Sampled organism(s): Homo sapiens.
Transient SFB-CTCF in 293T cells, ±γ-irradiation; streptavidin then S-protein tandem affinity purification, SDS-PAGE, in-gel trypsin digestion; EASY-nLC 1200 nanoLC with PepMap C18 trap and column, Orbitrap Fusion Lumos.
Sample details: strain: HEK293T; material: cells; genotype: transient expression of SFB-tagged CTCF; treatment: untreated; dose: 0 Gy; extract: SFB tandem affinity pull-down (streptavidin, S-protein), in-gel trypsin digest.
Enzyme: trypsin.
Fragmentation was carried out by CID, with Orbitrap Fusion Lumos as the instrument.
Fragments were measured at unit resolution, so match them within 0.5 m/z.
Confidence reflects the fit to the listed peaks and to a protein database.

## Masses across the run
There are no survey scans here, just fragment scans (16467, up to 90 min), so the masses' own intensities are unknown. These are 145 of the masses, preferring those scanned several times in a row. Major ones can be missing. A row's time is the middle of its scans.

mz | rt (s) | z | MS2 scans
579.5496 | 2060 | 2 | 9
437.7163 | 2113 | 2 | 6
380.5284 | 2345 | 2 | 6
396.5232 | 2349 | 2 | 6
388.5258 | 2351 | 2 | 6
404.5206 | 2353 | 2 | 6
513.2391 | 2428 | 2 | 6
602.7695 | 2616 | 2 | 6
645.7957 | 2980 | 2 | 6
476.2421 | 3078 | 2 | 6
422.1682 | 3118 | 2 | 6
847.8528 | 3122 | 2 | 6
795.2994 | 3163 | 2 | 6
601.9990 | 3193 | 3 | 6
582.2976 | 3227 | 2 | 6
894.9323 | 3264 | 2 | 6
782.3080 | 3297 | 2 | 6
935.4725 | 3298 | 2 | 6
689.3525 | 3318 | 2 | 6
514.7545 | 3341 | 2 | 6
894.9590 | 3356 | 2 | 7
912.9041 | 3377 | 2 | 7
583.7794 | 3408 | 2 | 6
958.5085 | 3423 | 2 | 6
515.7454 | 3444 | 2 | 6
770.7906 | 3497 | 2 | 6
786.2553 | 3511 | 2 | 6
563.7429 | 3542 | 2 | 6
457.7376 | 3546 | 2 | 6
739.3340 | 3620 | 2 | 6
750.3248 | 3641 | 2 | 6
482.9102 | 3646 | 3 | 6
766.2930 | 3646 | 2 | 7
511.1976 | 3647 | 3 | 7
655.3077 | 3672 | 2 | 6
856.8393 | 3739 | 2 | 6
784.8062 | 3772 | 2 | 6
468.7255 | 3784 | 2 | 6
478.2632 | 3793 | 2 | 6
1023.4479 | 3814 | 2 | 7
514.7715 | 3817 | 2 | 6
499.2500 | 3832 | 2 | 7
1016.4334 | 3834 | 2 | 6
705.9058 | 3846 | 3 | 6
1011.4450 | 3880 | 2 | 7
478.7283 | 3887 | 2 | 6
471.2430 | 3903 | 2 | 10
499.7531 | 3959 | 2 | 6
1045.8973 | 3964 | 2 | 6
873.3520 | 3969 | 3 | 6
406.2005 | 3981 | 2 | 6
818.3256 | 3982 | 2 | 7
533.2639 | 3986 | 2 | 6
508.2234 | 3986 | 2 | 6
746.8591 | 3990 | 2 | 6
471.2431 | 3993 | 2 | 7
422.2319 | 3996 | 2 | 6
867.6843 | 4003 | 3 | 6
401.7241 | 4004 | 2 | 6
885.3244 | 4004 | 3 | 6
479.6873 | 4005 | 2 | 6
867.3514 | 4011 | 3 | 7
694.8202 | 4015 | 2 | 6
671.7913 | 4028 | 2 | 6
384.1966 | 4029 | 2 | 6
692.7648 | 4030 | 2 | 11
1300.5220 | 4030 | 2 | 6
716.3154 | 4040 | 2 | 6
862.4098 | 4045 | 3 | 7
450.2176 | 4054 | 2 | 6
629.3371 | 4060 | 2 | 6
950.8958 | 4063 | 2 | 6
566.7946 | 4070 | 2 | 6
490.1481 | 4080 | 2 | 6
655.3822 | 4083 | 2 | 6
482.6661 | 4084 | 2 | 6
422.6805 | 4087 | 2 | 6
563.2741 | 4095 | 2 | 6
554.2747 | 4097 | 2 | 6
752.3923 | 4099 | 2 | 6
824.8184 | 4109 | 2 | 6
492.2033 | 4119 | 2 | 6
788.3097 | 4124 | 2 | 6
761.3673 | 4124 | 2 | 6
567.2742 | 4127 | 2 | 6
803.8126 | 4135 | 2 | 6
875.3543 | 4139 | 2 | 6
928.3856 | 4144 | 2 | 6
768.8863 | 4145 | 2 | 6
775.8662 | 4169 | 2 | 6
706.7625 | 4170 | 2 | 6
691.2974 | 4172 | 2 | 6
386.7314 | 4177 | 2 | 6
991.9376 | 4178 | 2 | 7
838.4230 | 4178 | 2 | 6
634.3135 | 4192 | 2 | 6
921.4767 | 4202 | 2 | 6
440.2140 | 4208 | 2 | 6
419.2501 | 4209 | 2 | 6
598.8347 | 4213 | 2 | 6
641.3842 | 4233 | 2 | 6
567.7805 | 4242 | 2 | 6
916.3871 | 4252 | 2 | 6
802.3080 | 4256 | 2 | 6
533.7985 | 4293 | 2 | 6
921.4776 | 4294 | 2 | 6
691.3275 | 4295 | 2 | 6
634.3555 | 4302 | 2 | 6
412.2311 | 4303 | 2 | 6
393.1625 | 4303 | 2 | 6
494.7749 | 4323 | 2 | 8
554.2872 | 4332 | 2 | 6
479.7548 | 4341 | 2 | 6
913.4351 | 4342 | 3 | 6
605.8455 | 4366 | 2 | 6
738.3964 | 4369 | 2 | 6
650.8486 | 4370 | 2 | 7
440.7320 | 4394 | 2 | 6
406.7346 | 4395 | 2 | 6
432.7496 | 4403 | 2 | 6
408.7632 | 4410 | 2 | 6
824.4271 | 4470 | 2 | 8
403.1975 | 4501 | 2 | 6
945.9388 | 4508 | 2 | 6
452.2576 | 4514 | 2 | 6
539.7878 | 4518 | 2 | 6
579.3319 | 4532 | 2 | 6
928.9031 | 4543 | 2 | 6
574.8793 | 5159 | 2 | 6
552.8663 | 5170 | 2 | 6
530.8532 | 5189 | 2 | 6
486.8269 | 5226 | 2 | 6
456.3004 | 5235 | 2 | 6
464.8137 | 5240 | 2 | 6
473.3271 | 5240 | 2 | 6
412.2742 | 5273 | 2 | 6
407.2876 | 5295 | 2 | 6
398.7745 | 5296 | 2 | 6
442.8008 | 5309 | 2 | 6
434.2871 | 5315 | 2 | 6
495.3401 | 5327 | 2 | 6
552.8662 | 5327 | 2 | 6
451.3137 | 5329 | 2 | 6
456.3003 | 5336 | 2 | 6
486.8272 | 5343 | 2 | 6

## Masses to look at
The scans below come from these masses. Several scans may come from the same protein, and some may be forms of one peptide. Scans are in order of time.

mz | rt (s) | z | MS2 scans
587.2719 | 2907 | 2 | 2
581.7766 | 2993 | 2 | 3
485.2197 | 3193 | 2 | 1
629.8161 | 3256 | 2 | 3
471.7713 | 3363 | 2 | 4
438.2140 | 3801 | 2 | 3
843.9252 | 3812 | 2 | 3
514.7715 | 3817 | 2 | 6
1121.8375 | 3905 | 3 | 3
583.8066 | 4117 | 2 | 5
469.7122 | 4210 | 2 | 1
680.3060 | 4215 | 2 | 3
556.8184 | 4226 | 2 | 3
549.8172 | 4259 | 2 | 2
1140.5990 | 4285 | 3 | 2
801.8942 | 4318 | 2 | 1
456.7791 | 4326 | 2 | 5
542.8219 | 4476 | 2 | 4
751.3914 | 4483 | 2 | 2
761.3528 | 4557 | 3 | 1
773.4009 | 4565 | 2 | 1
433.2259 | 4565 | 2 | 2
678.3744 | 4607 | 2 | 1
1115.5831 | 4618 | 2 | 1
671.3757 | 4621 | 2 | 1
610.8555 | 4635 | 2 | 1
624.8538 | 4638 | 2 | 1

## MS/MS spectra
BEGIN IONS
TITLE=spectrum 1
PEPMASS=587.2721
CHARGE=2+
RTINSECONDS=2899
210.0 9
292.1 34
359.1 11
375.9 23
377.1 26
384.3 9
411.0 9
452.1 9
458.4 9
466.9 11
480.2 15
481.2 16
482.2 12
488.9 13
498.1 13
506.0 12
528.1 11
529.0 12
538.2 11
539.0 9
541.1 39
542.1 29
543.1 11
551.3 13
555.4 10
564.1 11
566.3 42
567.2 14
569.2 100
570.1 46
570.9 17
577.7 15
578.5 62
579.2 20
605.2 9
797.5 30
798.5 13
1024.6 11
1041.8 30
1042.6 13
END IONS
Ions assigned:
377.1: y3+
384.3: b3+
797.5: b7+
1041.8: b9+
359.1: y3-H2O+
566.3: b5-H2O+
1024.6: b9-NH3+
578.5: parent-H2O++
567.2: b5-H2O+ 13C
798.5: b7+ 13C
1042.6: b9+ 13C
Top candidate: (+27.99)-NLQTVNVDEN [0.35] or other [0.65]
Protein: Large ribosomal subunit protein eL31 (RPL31, P62899), if the peptide is right

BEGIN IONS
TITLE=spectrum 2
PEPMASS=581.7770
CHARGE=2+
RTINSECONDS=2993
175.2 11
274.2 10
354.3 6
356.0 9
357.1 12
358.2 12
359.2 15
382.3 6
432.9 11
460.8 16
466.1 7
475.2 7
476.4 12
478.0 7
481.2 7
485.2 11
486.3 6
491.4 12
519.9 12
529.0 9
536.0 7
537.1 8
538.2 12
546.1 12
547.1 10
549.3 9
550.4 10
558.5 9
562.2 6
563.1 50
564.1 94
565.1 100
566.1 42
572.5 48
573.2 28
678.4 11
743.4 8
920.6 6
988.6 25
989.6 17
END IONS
Ions assigned:
175.2: y1+
274.2: y2+
550.4: y4+
678.4: y5+
920.6: y7+
460.8: y7++
357.1: b3+
485.2: b4+
988.6: b8+
572.5: parent-H2O++
989.6: b8+ 13C
Top candidate: (+27.99)-DVNQQEFVR [0.80] or other [0.20]
Protein: Small ribosomal subunit protein eS19 (RPS19, P39019), if the peptide is right

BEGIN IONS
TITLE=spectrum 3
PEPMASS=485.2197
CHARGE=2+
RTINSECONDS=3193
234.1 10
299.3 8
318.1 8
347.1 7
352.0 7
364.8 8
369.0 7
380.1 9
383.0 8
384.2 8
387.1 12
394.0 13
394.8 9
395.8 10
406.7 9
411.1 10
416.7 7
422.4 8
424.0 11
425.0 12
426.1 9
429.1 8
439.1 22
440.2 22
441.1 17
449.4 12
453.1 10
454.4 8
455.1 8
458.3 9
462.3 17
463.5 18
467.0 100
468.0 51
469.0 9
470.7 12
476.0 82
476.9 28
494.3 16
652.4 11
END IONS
Ions assigned:
234.1: y2+
347.1: y3+
494.3: y4+
652.4: y6+
318.1: b2+
387.1: b3-H2O+
Top candidate: (+27.99)-C(+57.02)ESAFLSK [0.90]
Protein: Large ribosomal subunit protein eL24 (RPL24, P83731)

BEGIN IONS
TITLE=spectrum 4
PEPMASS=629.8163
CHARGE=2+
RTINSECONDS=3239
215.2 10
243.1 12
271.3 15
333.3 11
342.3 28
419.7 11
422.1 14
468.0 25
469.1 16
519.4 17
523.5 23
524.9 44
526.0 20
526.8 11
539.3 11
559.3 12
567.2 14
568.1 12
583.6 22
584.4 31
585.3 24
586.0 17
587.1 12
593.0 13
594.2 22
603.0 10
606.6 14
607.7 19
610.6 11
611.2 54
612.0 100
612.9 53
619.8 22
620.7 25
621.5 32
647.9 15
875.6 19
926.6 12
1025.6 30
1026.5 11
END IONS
Ions assigned:
333.3: y3+
519.4: y5+
875.6: y8+
559.3: y10++
926.6: b8+
1025.6: b9+
620.7: parent-H2O++
1026.5: b9+ 13C
Top candidate: (+27.99)-LNQDQLDAVSK [0.40] or other [0.60]
Protein: Caprin-1 (CAPRIN1, Q14444), if the peptide is right

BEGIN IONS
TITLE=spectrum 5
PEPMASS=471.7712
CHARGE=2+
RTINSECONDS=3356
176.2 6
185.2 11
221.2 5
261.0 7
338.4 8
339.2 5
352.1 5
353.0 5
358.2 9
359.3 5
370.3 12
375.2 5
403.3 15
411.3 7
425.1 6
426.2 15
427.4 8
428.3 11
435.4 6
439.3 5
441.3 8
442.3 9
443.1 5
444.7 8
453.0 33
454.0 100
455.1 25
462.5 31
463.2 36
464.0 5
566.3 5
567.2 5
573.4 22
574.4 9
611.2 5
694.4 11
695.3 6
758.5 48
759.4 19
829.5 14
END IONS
Ions assigned:
403.3: y4+
573.4: y6+
758.5: y8+
829.5: y9+
185.2: b2+
370.3: b4+
441.3: a5+
463.2: parent-H2O++
574.4: y6+ 13C
759.4: y8+ 13C
Top candidate: IAGQVAAANK [0.99]
Protein: Small ribosomal subunit protein eS19 (RPS19, P39019)

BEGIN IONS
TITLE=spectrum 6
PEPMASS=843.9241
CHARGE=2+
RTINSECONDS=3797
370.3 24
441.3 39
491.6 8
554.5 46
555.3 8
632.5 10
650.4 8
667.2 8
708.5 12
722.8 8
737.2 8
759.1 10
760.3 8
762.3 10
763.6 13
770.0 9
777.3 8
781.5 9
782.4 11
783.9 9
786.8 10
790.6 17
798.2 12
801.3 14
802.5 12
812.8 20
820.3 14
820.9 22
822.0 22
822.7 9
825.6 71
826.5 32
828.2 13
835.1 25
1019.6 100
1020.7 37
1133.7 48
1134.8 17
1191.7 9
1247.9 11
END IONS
Ions assigned:
1019.6: y9+
1133.7: y10+
370.3: b3+
441.3: b4+
554.5: b5+
650.4: b6-H2O+
835.1: parent-H2O++
555.3: b5+ 13C
1020.7: y9+ 13C
1134.8: y10+ 13C
Top candidate: (+27.99)-NQVALNPQNTVFDAK [0.40] or other [0.60]
Protein: Heat shock 70 kDa protein 1A (HSPA1A, P0DMV8), if the peptide is right

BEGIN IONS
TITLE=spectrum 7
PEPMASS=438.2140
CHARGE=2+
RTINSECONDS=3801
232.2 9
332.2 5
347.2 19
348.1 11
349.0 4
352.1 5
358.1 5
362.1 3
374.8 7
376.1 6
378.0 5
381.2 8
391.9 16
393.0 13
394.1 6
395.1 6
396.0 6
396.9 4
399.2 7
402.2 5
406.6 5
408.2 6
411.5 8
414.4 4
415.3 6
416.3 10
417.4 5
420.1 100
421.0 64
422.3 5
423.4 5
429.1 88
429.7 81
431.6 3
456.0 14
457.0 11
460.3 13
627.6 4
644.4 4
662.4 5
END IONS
Ions assigned:
232.2: y2+
347.2: y3+
460.3: y4+
416.3: b4+
644.4: b6+
399.2: b4-NH3+
429.1: parent-H2O++
Top candidate: QGTEIDGR [0.90]
Protein: Nucleolin (NCL, P19338)

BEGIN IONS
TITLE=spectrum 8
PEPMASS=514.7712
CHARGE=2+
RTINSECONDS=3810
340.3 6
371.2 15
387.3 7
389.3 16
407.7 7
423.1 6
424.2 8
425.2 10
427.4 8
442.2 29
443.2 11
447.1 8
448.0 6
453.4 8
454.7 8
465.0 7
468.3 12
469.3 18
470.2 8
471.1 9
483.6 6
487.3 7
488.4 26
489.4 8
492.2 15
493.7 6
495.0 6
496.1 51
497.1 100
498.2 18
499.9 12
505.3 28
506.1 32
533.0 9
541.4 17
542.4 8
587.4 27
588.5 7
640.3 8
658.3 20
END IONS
Ions assigned:
389.3: y3+
488.4: y4+
587.4: y5+
658.3: y6+
371.2: b3+
442.2: b4+
640.3: b6+
424.2: b4-H2O+
506.1: parent-H2O++
443.2: b4+ 13C
489.4: y4+ 13C
588.5: y5+ 13C
Top candidate: (+27.99)-NDLAVVDVR [0.85] or other [0.15]
Protein: Nucleolin (NCL, P19338)

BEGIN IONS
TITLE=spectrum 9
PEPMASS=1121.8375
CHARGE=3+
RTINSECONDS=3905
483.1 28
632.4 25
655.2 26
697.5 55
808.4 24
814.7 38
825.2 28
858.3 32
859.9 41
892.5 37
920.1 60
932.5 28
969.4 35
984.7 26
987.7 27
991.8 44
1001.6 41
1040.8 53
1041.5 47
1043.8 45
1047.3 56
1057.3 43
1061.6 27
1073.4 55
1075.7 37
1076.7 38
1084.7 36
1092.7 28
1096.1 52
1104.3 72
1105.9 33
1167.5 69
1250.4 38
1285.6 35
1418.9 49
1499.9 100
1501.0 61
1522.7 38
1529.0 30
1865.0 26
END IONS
Ions assigned:
1499.9: y16+
632.4: b13++
932.5: b21++
1073.4: b24++
984.7: y22-H2O++
1092.7: b25-H2O++
1501.0: y16+ 13C
Top candidate: LYQSAGGM(+15.99)PGGMPGGFPGGGAPPSGGASSGPTIEEVD at M+1 [0.40] or LYQ(+0.98)SAGGM(+15.99)PGGMPGGFPGGGAPPSGGASSGPTIEEVD [0.15] or other [0.45]
Protein: Heat shock cognate 71 kDa protein (HSPA8, P11142), if the peptide is right

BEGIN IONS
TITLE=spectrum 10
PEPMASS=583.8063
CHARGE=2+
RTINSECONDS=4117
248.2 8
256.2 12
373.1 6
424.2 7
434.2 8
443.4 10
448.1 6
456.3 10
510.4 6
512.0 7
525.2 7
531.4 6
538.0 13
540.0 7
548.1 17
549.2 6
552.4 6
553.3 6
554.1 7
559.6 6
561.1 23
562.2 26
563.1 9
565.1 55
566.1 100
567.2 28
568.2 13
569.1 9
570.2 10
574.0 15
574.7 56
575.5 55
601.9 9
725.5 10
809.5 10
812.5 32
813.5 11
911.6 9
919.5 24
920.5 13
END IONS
Ions assigned:
248.2: y2+
434.2: y4+
725.5: y6+
812.5: y7+
911.6: y8+
456.3: y8++
256.2: b2+
919.5: b8+
424.2: b4-H2O+
574.7: parent-H2O++
813.5: y7+ 13C
920.5: b8+ 13C
Top candidate: (+27.99)-VQVSYKGETK [0.85] or other [0.15]
Protein: Heat shock 70 kDa protein 1A (HSPA1A, P0DMV8)

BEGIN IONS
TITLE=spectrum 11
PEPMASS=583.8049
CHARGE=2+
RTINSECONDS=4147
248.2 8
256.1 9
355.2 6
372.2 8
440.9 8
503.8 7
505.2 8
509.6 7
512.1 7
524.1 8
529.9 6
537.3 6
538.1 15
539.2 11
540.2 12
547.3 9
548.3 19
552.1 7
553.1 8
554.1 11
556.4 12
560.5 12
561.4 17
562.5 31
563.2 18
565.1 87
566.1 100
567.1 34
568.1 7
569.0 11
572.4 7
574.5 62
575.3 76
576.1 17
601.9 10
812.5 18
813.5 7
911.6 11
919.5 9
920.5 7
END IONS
Ions assigned:
248.2: y2+
562.5: y5+
812.5: y7+
911.6: y8+
256.1: b2+
355.2: b3+
919.5: b8+
574.5: parent-H2O++
813.5: y7+ 13C
920.5: b8+ 13C
Top candidate: (+27.99)-VQVSYKGETK [0.30] or other [0.70]
Protein: Heat shock 70 kDa protein 1A (HSPA1A, P0DMV8), if the peptide is right

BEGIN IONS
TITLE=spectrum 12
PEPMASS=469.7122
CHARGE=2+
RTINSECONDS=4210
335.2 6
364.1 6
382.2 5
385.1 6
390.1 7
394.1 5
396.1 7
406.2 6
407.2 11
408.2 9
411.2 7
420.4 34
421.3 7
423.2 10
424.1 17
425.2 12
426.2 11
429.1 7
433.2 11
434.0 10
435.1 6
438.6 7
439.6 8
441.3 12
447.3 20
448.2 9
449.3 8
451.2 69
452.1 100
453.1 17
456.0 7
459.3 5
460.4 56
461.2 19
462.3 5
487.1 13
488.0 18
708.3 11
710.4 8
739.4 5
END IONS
Ions assigned: nothing assigned
Top candidate: no confident match

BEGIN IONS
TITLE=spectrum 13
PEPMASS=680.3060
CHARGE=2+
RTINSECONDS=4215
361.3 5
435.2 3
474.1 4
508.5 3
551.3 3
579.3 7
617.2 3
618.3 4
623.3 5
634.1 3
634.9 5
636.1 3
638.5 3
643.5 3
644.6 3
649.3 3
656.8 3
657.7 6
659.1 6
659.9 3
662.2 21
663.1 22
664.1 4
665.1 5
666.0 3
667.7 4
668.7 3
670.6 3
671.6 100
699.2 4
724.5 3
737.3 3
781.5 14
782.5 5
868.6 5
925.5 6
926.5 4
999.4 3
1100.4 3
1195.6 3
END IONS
Ions assigned: nothing assigned
Top candidate: not identified

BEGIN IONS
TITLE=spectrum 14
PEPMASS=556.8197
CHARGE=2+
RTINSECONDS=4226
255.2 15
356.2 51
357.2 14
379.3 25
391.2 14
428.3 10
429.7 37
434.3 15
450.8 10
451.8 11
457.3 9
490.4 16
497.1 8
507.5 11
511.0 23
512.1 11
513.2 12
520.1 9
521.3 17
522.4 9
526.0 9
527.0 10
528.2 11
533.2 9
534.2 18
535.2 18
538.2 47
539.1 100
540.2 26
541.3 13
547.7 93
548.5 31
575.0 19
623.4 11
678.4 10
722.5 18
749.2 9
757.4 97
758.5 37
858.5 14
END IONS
Ions assigned:
391.2: y3+
490.4: y4+
757.4: y7+
379.3: y7++
858.5: y8+
429.7: y8++
255.2: b2+
356.2: b3+
623.4: b6+
722.5: b7+
547.7: parent-H2O++
357.2: b3+ 13C
758.5: y7+ 13C
Top candidate: (+27.99)-LITPAVVSER [0.35] or other [0.65]
Protein: Small ribosomal subunit protein eS25 (RPS25, P62851), if the peptide is right

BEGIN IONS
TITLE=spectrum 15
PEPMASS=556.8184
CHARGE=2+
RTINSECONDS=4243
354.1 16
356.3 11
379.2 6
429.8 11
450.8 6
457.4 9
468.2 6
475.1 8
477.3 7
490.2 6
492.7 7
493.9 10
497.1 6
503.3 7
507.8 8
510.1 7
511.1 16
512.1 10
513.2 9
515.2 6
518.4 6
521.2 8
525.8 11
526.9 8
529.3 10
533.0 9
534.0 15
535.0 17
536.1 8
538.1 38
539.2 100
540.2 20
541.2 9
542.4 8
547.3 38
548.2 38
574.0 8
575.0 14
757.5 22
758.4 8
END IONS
Ions assigned: nothing assigned
Top candidate: none found

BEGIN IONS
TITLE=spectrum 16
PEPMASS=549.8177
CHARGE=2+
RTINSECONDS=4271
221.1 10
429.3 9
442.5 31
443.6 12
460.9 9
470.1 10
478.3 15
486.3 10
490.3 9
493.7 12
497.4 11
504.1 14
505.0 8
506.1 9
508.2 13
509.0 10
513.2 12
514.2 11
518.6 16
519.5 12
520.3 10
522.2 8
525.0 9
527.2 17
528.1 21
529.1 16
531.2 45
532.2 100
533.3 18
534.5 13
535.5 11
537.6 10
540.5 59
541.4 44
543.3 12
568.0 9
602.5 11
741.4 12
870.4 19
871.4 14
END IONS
Ions assigned: nothing assigned
Top candidate: no reliable match

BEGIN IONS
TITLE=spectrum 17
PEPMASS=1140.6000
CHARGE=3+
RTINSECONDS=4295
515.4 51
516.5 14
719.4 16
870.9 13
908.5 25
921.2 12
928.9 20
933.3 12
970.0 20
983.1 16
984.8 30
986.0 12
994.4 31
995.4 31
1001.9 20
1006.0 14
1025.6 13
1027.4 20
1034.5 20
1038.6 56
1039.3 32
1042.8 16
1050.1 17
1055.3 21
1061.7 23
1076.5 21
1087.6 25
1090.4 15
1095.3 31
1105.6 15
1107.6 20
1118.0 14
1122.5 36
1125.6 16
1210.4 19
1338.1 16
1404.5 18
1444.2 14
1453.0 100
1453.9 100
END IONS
Ions assigned:
984.8: y19++
1453.0: y28++
515.4: b4+
908.5: b17++
1087.6: b21++
1025.6: b29+++
1105.6: b10-H2O+
1404.5: y13+ or y27++
516.5: b4+ 13C
Top candidate: QDDRPPLTSLLSKPAVPTVASSTDMLHSKLSQ [0.60] or other [0.40]
Protein: Cytoskeleton-associated protein 5 (CKAP5, Q14008), if the peptide is right

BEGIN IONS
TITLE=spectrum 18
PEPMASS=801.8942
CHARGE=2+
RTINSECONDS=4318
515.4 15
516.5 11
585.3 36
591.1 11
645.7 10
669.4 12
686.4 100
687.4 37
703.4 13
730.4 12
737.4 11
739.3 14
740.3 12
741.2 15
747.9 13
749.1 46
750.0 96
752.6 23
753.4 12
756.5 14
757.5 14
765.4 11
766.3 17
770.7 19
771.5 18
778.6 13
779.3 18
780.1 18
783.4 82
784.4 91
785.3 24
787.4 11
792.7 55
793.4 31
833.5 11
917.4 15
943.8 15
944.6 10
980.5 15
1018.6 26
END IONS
Ions assigned:
585.3: y5+
686.4: y6+
833.5: y7+
980.5: y8+
737.4: y13++
917.4: b8+
1018.6: b9+
669.4: y6-NH3+
792.7: parent-H2O++
687.4: y6+ 13C
Top candidate: (+27.99)-TGTAYTFFTPNNIK [0.35] or other [0.65]
Protein: Probable ATP-dependent RNA helicase DDX5 (DDX5, P17844), if the peptide is right

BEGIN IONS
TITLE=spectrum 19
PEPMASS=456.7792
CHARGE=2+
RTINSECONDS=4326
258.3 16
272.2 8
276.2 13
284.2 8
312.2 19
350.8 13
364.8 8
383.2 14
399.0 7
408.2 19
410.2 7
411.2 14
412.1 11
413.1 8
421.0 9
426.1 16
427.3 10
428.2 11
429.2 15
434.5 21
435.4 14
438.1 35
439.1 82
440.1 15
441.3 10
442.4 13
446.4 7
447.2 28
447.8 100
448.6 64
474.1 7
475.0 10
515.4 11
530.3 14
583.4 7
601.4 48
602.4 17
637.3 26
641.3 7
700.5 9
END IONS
Ions assigned:
429.2: y4+
530.3: y5+
601.4: y6+
700.5: y7+
350.8: y7++
312.2: b3+
383.2: b4+
583.4: y6-H2O+
284.2: a3+
447.8: parent-H2O++
602.4: y6+ 13C
Top candidate: (+27.99)-ALVATPGKK [0.85] or other [0.15]
Protein: Nucleolin (NCL, P19338)

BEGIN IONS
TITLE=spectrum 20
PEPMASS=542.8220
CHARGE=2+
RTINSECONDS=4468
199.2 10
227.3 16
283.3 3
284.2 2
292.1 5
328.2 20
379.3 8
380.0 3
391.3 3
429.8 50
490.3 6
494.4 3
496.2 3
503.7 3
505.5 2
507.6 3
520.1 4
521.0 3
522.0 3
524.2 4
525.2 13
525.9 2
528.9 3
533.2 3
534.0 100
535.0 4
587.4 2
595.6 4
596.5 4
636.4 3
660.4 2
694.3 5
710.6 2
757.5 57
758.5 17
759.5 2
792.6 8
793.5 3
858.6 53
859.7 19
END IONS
Ions assigned:
391.3: y3+
490.3: y4+
660.4: y6+
757.5: y7+
379.3: y7++
858.6: y8+
429.8: y8++
227.3: b2+
328.2: b3+
595.6: b6+
199.2: a2+
534.0: parent-H2O++
758.5: y7+ 13C
859.7: y8+ 13C
Top candidate: LITPAVVSER [0.99]
Protein: Small ribosomal subunit protein eS25 (RPS25, P62851)

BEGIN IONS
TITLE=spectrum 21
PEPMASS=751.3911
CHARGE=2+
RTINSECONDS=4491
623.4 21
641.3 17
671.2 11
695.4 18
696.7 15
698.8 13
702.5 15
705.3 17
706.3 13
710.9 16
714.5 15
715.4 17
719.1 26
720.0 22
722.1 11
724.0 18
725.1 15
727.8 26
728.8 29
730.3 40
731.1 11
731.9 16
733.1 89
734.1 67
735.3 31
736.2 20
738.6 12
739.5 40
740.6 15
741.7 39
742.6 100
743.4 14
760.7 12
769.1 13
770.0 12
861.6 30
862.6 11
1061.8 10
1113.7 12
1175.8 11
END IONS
Ions assigned:
760.7: y6+
861.6: y7+
1061.8: y9+
1175.8: y10+
641.3: b6+
1113.7: b10+
623.4: b6-H2O+
742.6: parent-H2O++
862.6: y7+ 13C
Top candidate: (+27.99)-NLANTVTEEILEK [0.70] or other [0.30]
Protein: Heterogeneous nuclear ribonucleoprotein Q (SYNCRIP, O60506), if the peptide is right

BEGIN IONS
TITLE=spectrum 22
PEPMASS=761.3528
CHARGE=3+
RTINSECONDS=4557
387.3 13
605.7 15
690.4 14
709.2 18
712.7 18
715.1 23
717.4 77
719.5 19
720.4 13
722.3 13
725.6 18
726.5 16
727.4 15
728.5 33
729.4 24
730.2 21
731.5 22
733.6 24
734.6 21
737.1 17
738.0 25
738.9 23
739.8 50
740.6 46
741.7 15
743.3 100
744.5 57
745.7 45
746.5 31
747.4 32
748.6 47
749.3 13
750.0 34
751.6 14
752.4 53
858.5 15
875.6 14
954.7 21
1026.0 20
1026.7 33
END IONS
Ions assigned: nothing assigned
Top candidate: unidentified

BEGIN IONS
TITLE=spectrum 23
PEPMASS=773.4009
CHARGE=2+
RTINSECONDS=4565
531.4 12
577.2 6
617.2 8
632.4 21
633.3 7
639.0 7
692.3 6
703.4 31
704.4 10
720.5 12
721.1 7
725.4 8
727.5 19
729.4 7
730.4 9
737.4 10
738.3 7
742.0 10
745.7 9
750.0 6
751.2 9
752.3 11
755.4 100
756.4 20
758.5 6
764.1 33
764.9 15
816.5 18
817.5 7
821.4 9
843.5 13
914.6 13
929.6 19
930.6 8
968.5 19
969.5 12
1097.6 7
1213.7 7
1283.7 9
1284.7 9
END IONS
Ions assigned:
531.4: y5+
632.4: y6+
703.4: y7+
816.5: y8+
929.6: y9+
730.4: b6+
843.5: b7+
914.6: b8+
764.1: parent-H2O++
633.3: y6+ 13C
704.4: y7+ 13C
817.5: y8+ 13C
930.6: y9+ 13C
Top candidate: LEDC(+57.02)VLLATDVAAR [0.90]
Protein: ATP-dependent RNA helicase DDX24 (DDX24, Q9GZR7)

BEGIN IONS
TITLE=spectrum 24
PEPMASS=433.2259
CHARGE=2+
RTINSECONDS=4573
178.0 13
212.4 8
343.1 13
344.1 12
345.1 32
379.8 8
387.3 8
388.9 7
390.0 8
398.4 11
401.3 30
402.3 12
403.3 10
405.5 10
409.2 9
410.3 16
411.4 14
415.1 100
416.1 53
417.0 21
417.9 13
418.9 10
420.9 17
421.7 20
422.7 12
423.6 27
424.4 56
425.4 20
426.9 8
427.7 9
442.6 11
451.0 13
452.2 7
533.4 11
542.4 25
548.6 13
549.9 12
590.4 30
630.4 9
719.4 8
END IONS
Ions assigned: nothing assigned
Top candidate: no peptide assigned

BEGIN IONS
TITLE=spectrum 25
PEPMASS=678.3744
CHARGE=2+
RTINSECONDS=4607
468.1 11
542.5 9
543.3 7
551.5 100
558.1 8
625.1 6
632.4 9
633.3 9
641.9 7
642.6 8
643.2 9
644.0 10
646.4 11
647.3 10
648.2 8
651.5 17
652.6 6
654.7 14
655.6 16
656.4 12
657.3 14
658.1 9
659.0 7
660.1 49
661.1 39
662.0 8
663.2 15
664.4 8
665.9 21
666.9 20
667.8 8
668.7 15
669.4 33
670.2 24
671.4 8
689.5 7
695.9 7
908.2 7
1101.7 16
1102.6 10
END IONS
Ions assigned: nothing assigned
Top candidate: not identified

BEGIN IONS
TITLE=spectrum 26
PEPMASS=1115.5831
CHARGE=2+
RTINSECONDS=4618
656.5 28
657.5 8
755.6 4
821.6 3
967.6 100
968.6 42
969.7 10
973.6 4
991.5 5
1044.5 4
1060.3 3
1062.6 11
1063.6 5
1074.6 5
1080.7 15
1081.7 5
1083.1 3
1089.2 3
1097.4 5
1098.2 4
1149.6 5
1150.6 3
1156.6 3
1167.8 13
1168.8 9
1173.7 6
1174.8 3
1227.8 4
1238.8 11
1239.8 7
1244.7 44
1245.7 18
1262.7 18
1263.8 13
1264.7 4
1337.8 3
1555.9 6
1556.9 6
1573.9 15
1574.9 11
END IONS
Ions assigned:
656.5: y6+
755.6: y7+
967.6: y9+
1080.7: y10+
1167.8: y11+
1238.8: y12+
1337.8: y13+
991.5: b9+
1062.6: b10+
1149.6: b11+
1262.7: b12+
1573.9: b15+
973.6: b9-H2O+
1244.7: b12-H2O+
1555.9: b15-H2O+
657.5: y6+ 13C
968.6: y9+ 13C
1081.7: y10+ 13C
1150.6: b11+ 13C
1168.8: y11+ 13C
1239.8: y12+ 13C
1263.8: b12+ 13C
1574.9: b15+ 13C
Top candidate: GAIETYQEVASLPDVPADLLK at M+1 [0.90]
Protein: Aspartyl/asparaginyl beta-hydroxylase (ASPH, Q12797)

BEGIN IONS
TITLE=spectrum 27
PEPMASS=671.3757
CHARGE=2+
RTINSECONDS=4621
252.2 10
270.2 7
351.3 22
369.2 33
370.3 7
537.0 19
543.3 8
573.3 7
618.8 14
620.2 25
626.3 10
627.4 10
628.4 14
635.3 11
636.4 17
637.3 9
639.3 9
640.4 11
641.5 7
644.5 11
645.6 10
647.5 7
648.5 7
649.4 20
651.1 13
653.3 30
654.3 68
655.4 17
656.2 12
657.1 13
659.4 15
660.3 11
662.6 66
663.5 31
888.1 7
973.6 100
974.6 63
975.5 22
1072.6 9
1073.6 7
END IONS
Ions assigned: nothing assigned
Top candidate: unidentified

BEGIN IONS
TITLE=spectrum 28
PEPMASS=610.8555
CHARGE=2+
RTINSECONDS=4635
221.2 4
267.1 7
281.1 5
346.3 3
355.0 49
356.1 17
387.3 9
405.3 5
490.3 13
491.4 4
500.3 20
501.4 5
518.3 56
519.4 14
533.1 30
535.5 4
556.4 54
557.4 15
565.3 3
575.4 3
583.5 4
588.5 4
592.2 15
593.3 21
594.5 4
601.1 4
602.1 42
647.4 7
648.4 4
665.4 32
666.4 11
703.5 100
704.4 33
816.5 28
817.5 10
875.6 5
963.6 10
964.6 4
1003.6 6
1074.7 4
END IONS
Ions assigned:
346.3: y3+
556.4: y5+
703.5: y6+
816.5: y7+
963.6: y8+
533.1: y9++
405.3: b4+
518.3: b5+
665.4: b6+
875.6: b8+
1003.6: b9+
1074.7: b10+
387.3: b4-H2O+
500.3: b5-H2O+
647.4: b6-H2O+
490.3: a5+
602.1: parent-H2O++
501.4: b5-H2O+ 13C
519.4: b5+ 13C
557.4: y5+ 13C
666.4: b6+ 13C
704.4: y6+ 13C
817.5: y7+ 13C
964.6: y8+ 13C
Top candidate: GVTFLFPIQAK [0.99]
Protein: Nucleolar RNA helicase 2 (DDX21, Q9NR30)

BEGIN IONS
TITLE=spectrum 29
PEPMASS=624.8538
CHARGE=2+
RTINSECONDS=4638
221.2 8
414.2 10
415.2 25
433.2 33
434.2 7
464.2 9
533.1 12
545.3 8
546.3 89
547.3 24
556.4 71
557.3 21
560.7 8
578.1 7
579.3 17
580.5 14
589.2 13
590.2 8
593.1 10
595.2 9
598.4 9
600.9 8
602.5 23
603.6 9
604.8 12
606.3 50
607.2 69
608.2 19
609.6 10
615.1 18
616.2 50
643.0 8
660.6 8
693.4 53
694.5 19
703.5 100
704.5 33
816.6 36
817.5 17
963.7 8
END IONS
Against scan 28, the neutral mass is about 28.00 Da heavier. The peaks in common include scan 28's y5+, y6+, y7+, y8+ and y9++. Moved by the same mass: scan 28's b4+ to 433.2, b5+ to 546.3, b6+ to 693.4.
Ions assigned:
556.4: y5+
703.5: y6+
816.6: y7+
963.7: y8+
533.1: y9++
433.2: b4+
546.3: b5+
693.4: b6+
415.2: b4-H2O+
616.2: parent-H2O++
434.2: b4+ 13C
547.3: b5+ 13C
557.3: y5+ 13C
694.5: b6+ 13C
704.5: y6+ 13C
817.5: y7+ 13C
Top candidate: (+27.99)-GVTFLFPIQAK [0.85] or other [0.15]
Protein: Nucleolar RNA helicase 2 (DDX21, Q9NR30)

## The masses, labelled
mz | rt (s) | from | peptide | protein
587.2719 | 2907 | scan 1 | (+27.99)-NLQTVNVDEN (only a guess) | RPL31, if the peptide is right
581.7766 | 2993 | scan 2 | (+27.99)-DVNQQEFVR (uncertain) | RPS19, if the peptide is right
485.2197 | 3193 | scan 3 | (+27.99)-C(+57.02)ESAFLSK | RPL24
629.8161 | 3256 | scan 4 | (+27.99)-LNQDQLDAVSK (only a guess) | CAPRIN1, if the peptide is right
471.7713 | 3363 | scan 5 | IAGQVAAANK | RPS19
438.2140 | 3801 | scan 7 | QGTEIDGR | NCL
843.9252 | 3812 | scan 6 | (+27.99)-NQVALNPQNTVFDAK (only a guess) | HSPA1A, if the peptide is right
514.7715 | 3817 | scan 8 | (+27.99)-NDLAVVDVR | NCL
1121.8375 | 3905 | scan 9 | LYQSAGGM(+15.99)PGGMPGGFPGGGAPPSGGASSGPTIEEVD at M+1 (only a guess) | HSPA8, if the peptide is right
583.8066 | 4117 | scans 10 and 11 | (+27.99)-VQVSYKGETK | HSPA1A
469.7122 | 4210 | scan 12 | unassigned | -
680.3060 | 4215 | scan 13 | unassigned | -
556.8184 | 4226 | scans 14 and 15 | (+27.99)-LITPAVVSER (only a guess) | RPS25, if the peptide is right
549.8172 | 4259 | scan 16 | unassigned | -
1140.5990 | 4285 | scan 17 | QDDRPPLTSLLSKPAVPTVASSTDMLHSKLSQ (uncertain) | CKAP5, if the peptide is right
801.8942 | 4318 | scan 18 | (+27.99)-TGTAYTFFTPNNIK (only a guess) | DDX5, if the peptide is right
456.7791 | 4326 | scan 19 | (+27.99)-ALVATPGKK | NCL
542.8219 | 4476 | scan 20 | LITPAVVSER | RPS25
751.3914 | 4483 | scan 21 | (+27.99)-NLANTVTEEILEK (uncertain) | SYNCRIP, if the peptide is right
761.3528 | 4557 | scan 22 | unassigned | -
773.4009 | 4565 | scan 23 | LEDC(+57.02)VLLATDVAAR | DDX24
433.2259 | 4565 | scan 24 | unassigned | -
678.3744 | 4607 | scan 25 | unassigned | -
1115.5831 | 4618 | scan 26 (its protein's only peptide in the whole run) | GAIETYQEVASLPDVPADLLK at M+1 | ASPH (rests on one peptide)
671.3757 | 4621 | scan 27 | unassigned | -
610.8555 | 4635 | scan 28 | GVTFLFPIQAK | DDX21
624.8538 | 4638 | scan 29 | (+27.99)-GVTFLFPIQAK | DDX21

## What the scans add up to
- Scans 7, 8 and 19: 3 peptides of Nucleolin (NCL, P19338). These scans cover residues 117-125, 334-342 and 450-457 of its 710 residues.